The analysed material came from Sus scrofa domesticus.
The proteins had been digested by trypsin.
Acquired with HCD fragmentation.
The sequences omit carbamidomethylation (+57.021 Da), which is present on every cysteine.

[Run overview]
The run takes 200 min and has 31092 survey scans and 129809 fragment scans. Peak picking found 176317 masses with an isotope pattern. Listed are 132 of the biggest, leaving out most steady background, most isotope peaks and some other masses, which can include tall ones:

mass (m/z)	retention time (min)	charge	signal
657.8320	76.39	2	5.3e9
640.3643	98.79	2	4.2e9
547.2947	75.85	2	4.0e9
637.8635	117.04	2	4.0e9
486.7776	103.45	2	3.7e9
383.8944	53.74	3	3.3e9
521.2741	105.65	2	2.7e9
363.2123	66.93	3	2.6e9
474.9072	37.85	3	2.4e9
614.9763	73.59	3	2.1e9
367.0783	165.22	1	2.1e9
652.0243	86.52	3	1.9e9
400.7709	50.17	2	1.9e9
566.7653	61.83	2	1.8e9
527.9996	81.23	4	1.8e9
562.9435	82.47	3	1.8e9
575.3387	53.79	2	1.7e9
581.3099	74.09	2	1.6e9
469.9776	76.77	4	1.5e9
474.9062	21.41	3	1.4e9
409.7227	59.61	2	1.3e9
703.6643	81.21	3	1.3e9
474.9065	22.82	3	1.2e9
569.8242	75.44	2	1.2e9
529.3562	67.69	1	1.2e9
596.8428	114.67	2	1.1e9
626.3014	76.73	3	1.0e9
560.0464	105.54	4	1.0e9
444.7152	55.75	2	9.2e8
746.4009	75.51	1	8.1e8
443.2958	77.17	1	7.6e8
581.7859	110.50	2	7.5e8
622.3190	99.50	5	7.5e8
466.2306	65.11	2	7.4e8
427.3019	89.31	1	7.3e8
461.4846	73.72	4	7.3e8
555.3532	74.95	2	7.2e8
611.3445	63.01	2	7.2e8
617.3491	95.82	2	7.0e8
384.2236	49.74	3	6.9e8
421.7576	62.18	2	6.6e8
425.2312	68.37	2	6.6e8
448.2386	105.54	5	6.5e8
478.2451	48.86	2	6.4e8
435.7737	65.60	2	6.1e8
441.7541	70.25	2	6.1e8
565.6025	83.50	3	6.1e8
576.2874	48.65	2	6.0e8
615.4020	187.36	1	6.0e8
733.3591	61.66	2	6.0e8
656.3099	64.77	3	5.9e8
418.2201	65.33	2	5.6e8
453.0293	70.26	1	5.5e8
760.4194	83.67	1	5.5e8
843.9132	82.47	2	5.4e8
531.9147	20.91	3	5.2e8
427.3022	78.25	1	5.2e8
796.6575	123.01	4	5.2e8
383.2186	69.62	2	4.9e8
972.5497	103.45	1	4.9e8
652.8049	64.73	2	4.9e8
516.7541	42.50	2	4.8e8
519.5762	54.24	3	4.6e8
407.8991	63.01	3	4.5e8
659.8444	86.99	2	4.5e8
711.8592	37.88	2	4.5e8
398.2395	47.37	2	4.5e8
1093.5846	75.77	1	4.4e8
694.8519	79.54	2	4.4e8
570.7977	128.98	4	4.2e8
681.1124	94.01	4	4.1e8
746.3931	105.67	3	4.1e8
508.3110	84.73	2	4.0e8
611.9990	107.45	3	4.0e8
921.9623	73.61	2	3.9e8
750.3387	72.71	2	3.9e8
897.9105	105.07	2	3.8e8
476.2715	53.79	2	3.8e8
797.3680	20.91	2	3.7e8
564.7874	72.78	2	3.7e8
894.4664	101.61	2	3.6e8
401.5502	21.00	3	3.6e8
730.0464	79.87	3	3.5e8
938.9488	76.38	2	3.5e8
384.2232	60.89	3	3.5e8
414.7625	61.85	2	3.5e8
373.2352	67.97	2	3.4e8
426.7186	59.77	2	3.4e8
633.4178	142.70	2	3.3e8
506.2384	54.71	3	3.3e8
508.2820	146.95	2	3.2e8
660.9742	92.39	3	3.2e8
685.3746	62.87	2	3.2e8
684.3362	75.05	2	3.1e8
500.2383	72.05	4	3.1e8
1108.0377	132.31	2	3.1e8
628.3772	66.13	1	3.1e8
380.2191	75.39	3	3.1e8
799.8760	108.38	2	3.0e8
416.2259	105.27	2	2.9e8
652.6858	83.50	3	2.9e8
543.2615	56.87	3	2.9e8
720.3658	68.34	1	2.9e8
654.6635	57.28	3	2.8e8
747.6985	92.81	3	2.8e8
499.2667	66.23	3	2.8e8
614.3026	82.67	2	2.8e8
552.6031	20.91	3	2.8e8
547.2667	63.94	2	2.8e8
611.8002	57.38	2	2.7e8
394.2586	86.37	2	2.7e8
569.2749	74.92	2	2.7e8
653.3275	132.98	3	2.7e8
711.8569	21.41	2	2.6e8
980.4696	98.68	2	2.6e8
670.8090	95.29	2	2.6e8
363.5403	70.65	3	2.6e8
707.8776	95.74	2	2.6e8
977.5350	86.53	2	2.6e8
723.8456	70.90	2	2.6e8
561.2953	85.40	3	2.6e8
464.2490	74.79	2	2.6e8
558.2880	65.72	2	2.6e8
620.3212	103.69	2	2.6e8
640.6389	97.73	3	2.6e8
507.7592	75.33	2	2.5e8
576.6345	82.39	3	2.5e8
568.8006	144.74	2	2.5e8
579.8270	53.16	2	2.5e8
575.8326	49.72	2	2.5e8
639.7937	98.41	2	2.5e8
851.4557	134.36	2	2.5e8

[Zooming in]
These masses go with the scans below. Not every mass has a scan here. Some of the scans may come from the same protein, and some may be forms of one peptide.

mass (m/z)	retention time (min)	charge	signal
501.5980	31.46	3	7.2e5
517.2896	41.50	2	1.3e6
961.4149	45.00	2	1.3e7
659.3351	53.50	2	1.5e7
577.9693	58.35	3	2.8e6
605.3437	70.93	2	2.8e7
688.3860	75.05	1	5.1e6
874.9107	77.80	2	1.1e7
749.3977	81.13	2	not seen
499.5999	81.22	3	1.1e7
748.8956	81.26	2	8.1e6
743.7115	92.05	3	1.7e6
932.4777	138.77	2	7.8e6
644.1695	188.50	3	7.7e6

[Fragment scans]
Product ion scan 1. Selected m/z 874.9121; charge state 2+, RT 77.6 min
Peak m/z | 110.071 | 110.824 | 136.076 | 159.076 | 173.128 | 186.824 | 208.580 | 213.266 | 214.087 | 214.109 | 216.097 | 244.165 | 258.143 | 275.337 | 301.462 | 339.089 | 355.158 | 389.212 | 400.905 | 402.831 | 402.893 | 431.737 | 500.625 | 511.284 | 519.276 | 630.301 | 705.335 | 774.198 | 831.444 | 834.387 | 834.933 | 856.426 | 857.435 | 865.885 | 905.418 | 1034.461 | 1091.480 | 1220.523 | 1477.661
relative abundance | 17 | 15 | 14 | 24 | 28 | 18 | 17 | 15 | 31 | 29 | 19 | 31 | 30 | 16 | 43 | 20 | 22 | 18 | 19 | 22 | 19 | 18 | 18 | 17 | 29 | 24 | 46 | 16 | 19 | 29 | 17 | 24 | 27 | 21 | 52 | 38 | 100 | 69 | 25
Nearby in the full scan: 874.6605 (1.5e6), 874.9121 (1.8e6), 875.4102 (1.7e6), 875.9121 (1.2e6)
Best hit: ASLGSLEGEAEGETSSPK
P(correct): 0.99
Fragment ions: y2+ (244.165), y5+ (519.276), y7+ (705.335), y8+ (834.387), y9+ (905.418), y10+ (1034.461), y11+ (1091.480), y12+ (1220.523), y15+ (1477.661), b2+ (159.076), b6-H2O+ (511.284), internal SLG (258.143)

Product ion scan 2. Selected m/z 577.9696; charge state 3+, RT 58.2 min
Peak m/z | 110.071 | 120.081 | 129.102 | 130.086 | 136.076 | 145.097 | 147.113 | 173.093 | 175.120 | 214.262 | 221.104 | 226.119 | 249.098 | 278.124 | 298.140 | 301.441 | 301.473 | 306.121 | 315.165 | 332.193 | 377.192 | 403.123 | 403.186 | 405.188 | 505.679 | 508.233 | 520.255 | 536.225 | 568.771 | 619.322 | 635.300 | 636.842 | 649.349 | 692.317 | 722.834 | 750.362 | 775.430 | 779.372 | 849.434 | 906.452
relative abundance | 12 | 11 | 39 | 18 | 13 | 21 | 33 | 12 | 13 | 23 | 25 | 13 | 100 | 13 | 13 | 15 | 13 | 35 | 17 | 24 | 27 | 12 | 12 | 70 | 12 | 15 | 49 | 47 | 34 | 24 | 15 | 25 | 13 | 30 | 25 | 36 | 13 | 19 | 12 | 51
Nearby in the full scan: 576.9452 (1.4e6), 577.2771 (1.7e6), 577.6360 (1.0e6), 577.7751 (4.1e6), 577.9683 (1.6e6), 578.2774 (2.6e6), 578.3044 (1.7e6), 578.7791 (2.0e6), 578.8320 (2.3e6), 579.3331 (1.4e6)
Best hit: GGVTGSPEASIAGSKGDLK via the M+1 peak
P(correct): 0.60
Could also be: something else, probability 0.40
Fragment ions: y1+ (147.113), y8+ (775.430), y13++ (636.842), b4+ (315.165), y1-H2O+ (129.102), y1-NH3+ (130.086)

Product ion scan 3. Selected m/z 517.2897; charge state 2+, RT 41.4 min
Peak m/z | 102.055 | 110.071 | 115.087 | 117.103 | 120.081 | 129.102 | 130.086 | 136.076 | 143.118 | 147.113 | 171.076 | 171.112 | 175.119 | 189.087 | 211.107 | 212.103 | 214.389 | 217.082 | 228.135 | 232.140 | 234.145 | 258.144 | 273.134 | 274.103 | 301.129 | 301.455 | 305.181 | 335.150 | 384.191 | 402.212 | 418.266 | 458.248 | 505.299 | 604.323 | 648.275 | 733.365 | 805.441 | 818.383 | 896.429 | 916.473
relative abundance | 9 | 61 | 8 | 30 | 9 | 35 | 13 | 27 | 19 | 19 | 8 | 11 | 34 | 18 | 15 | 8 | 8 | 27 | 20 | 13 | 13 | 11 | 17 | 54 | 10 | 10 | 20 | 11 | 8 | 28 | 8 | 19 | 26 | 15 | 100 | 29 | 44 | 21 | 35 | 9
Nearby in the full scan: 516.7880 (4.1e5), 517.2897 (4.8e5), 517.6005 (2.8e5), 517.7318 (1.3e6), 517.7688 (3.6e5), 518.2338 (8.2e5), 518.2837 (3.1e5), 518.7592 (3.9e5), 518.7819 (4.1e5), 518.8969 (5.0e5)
Best hit: VQGSGVSLASK via the M+1 peak
P(correct): 0.99
Fragment ions: y1+ (147.113), y2+ (234.145), y3+ (305.181), y4+ (418.266), y5+ (505.299), y9+ (805.441), b2+ (228.135), y1-H2O+ (129.102), y1-NH3+ (130.086), y10-NH3+ (916.473), y10-H2O++ (458.248), b2-NH3+ (211.107)

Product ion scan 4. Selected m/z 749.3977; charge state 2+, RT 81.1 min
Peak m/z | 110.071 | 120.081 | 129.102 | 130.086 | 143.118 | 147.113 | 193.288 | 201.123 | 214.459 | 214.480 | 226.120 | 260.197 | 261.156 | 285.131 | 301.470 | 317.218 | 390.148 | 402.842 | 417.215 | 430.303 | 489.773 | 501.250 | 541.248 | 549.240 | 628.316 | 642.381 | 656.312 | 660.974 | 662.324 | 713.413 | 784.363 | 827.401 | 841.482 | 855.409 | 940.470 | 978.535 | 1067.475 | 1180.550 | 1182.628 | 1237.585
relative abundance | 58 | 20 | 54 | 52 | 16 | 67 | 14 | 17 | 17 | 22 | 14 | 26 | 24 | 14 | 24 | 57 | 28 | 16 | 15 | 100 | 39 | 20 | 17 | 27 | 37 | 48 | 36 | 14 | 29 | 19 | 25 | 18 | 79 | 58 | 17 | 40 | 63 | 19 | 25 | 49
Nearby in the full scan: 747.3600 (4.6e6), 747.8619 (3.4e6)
Best hit: GSGIGFHGAAPDIGIK via the M+1 peak
P(correct): 0.99
Fragment ions: y1+ (147.113), y2+ (260.197), y3+ (317.218), y4+ (430.303), y6+ (642.381), y7+ (713.413), y9+ (841.482), y10+ (978.535), y10++ (489.773), y12+ (1182.628), b7+ (656.312), b9+ (784.363), b10+ (855.409), b12+ (1067.475), b14+ (1237.585), y1-H2O+ (129.102), y1-NH3+ (130.086), b6-H2O+ (501.250), a7+ (628.316), immonium H (110.071), immonium F (120.081)

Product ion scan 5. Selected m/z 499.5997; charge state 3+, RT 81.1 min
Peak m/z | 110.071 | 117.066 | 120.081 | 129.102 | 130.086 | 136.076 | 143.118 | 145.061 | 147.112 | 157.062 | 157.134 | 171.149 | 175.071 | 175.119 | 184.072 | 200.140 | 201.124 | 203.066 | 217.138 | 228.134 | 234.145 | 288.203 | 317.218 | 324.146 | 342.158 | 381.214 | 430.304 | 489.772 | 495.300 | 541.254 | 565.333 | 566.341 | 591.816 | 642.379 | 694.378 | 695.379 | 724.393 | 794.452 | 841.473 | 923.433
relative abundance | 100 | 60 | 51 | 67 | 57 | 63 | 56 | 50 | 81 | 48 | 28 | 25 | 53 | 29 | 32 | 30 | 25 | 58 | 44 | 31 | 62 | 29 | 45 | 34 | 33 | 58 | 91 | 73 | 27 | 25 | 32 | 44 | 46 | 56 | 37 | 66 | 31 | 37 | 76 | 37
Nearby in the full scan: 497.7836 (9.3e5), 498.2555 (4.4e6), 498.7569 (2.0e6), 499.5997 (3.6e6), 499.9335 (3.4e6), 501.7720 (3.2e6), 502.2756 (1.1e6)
Best hit: GSGIGFHGAAPDIGIK
P(correct): 0.99
Fragment ions: y1+ (147.112), y3+ (317.218), y4+ (430.304), y6+ (642.379), y9+ (841.473), y10++ (489.772), y12++ (591.816), b2+ (145.061), y1-H2O+ (129.102), y1-NH3+ (130.086), b3-H2O+ (184.072), a2+ (117.066), internal GIG (228.134), internal GFH (342.158), immonium H (110.071), immonium F (120.081)

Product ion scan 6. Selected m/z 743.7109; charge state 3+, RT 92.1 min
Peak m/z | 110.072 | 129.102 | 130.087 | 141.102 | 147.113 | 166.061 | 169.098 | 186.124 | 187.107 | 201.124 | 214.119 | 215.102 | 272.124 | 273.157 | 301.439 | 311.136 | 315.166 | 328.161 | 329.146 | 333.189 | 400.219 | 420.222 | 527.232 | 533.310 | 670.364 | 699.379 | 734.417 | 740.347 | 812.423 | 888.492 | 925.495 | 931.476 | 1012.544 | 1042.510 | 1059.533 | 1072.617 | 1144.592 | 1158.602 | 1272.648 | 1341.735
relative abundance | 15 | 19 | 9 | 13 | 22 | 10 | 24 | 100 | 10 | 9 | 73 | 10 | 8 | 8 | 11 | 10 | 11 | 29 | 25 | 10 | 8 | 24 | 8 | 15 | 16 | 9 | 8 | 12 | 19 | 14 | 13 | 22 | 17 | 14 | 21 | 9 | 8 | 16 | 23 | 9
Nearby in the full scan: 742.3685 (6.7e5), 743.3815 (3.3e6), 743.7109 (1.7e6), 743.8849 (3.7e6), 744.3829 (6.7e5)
Best hit: GGVDVSGGVSATDISLGEGHVSVK via the M+2 peak
P(correct): 0.90
Fragment ions: y1+ (147.113), y8+ (812.423), y10+ (1012.544), b3+ (214.119), b4+ (329.146), y1-H2O+ (129.102), y1-NH3+ (130.087), b4-H2O+ (311.136), a3+ (186.124), internal VS-H2O (169.098), internal VS (187.107), internal IS (201.124), internal VD (215.102), internal GVD (272.124), internal GVSA (315.166), immonium H (110.072)

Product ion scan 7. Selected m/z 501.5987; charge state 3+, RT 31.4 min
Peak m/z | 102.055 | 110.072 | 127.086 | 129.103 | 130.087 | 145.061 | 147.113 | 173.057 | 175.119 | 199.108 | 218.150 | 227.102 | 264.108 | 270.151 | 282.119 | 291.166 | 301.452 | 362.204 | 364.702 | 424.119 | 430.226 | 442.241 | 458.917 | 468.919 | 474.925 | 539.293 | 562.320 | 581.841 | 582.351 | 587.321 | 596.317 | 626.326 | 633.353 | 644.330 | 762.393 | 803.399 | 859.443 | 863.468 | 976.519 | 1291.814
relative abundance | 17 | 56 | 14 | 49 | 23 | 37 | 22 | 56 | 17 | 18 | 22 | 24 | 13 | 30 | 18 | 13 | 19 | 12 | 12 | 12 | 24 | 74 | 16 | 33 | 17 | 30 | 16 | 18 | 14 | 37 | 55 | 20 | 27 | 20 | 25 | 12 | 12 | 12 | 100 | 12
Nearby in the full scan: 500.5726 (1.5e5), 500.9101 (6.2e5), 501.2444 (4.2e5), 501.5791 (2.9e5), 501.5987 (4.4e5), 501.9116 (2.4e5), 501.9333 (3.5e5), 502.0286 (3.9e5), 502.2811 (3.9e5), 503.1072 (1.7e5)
Best hit: GKGGVTGSPEASIAGSK
P(correct): 0.90
Fragment ions: y1+ (147.113), y3+ (291.166), y4+ (362.204), y6+ (562.320), y7+ (633.353), y8+ (762.393), y9+ (859.443), y9++ (430.226), b8+ (644.330), y1-H2O+ (129.103), y1-NH3+ (130.087), b7-H2O+ (539.293), b7-H2O++ (270.151), b8-H2O+ (626.326), immonium E (102.055)

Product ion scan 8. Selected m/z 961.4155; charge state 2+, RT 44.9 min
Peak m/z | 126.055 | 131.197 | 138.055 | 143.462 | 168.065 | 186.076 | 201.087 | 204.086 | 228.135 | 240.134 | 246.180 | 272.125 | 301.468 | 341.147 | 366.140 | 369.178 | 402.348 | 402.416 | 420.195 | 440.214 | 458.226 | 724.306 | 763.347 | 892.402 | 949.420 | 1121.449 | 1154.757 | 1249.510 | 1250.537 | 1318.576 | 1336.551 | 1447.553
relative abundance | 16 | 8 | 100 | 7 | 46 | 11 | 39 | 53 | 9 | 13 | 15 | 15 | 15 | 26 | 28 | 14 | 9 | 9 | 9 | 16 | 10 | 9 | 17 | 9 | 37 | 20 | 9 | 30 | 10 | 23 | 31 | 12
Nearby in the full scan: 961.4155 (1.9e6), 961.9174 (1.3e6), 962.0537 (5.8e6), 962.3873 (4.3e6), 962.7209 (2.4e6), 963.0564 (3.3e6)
Best hit: AEASVQSGAGDGEGEESDVK
P(correct): 0.99
Fragment ions: y2+ (246.180), y7+ (763.347), y8+ (892.402), y9+ (949.420), y11+ (1121.449), y13+ (1249.510), y14+ (1336.551), b2+ (201.087), b3+ (272.125), b5+ (458.226), y15-NH3+ (1447.553), y15-NH3++ (724.306), b4-H2O+ (341.147), b5-H2O+ (440.214), internal VQ (228.135)

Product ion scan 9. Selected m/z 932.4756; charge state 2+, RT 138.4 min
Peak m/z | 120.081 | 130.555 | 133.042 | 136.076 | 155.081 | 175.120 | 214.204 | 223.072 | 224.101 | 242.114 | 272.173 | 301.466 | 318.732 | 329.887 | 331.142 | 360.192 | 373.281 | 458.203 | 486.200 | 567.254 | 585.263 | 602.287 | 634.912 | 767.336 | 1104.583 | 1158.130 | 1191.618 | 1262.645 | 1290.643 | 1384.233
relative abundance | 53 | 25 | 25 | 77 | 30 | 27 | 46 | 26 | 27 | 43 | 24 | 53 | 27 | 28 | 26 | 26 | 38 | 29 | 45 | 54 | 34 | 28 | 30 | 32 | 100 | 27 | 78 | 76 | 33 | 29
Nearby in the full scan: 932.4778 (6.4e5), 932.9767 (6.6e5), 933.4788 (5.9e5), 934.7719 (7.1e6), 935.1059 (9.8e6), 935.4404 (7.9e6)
Best hit: GPSFNVASPESDFGVLLK
P(correct): 0.90
Fragment ions: y3+ (373.281), y10+ (1104.583), y11+ (1191.618), y12+ (1262.645), b2+ (155.081), b3+ (242.114), b6+ (602.287), b3-H2O+ (224.101), b5-NH3+ (486.200), b6-NH3+ (585.263), immonium F (120.081)

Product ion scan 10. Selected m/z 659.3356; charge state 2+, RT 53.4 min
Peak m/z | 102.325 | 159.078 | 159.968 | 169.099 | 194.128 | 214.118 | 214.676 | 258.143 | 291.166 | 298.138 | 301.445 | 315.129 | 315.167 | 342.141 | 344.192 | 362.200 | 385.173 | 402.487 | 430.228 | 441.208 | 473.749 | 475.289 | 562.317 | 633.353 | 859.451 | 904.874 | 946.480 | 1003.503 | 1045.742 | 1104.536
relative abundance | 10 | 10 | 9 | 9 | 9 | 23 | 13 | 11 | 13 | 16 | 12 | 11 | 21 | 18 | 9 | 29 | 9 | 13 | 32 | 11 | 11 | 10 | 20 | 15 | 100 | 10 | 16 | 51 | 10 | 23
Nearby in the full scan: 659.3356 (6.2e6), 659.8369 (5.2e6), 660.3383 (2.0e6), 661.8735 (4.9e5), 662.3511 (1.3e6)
Against scan 7, this peptide measures about 185.12 Da lighter. The peaks in common include that scan's y3+, y4+, y6+, y7+, y9+ and y9++.
Best hit: GGVTGSPEASIAGSK
P(correct): 0.99
Fragment ions: y3+ (291.166), y4+ (362.200), y5+ (475.289), y6+ (562.317), y7+ (633.353), y9+ (859.451), y9++ (430.228), y10+ (946.480), y10++ (473.749), y11+ (1003.503), y12+ (1104.536), b3+ (214.118), b4+ (315.167), y4-H2O+ (344.192), b6-H2O+ (441.208), internal TG (159.078), internal GVT (258.143), internal PEA (298.138), internal SPEA (385.173)

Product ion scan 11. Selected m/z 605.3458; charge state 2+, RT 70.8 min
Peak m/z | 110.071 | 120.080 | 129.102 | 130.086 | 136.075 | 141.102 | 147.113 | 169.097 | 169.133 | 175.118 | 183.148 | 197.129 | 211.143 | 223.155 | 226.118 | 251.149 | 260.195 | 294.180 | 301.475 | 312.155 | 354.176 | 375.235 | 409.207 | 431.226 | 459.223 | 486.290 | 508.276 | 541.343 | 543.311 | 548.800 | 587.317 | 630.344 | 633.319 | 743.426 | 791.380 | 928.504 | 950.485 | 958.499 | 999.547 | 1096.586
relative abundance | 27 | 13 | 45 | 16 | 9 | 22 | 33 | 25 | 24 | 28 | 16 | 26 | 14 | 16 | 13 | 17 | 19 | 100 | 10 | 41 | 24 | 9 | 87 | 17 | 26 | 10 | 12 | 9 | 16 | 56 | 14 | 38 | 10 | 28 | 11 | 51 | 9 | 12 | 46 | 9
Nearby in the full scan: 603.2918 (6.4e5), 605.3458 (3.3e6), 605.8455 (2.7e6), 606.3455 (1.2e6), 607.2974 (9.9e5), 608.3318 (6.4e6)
Best hit: LPAGQISGPEIK
P(correct): 0.99
Fragment ions: y1+ (147.113), y2+ (260.195), y4+ (486.290), y5+ (543.311), y6+ (630.344), y7+ (743.426), y9+ (928.504), y10+ (999.547), y11+ (1096.586), y11++ (548.800), b2+ (211.143), b10+ (950.485), y1-H2O+ (129.102), y1-NH3+ (130.086), a2+ (183.148), internal PAG (226.118), internal PAGQ (354.176)

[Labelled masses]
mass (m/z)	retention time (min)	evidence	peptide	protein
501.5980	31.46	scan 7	GKGGVTGSPEASIAGSK	PDZ domain-containing protein (A0A8D1PL61)
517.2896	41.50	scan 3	VQGSGVSLASK via the M+1 peak	PDZ domain-containing protein (A0A8D1PL61)
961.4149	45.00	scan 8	AEASVQSGAGDGEGEESDVK	PDZ domain-containing protein (A0A8D1PL61)
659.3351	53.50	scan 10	GGVTGSPEASIAGSK	PDZ domain-containing protein (A0A8D1PL61)
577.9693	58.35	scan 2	GGVTGSPEASIAGSKGDLK via the M+1 peak (uncertain)	PDZ domain-containing protein (A0A8D1PL61), if the peptide is right
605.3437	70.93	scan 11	LPAGQISGPEIK	PDZ domain-containing protein (A0A8D1PL61)
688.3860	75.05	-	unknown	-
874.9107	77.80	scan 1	ASLGSLEGEAEGETSSPK	PDZ domain-containing protein (A0A8D1PL61)
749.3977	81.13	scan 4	GSGIGFHGAAPDIGIK via the M+1 peak	PDZ domain-containing protein (A0A8D1PL61)
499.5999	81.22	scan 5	GSGIGFHGAAPDIGIK	PDZ domain-containing protein (A0A8D1PL61)
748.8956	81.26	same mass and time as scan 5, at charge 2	GSGIGFHGAAPDIGIK	PDZ domain-containing protein (A0A8D1PL61)
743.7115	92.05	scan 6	GGVDVSGGVSATDISLGEGHVSVK via the M+2 peak	PDZ domain-containing protein (A0A8D1PL61)
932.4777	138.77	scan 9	GPSFNVASPESDFGVLLK	PDZ domain-containing protein (A0A8D1PL61)
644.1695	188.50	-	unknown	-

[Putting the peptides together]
- Scans 1, 3, 4, 5, 6, 7, 8, 9, 10 and 11: 9 peptides of PDZ domain-containing protein (A0A8D1PL61). These scans cover residues 5247-5258, 5263-5296, 5302-5325, 5417-5436, 5454-5470, 5478-5495 and 5578-5588 of its 5620 residues. Scan 2 may belong here too.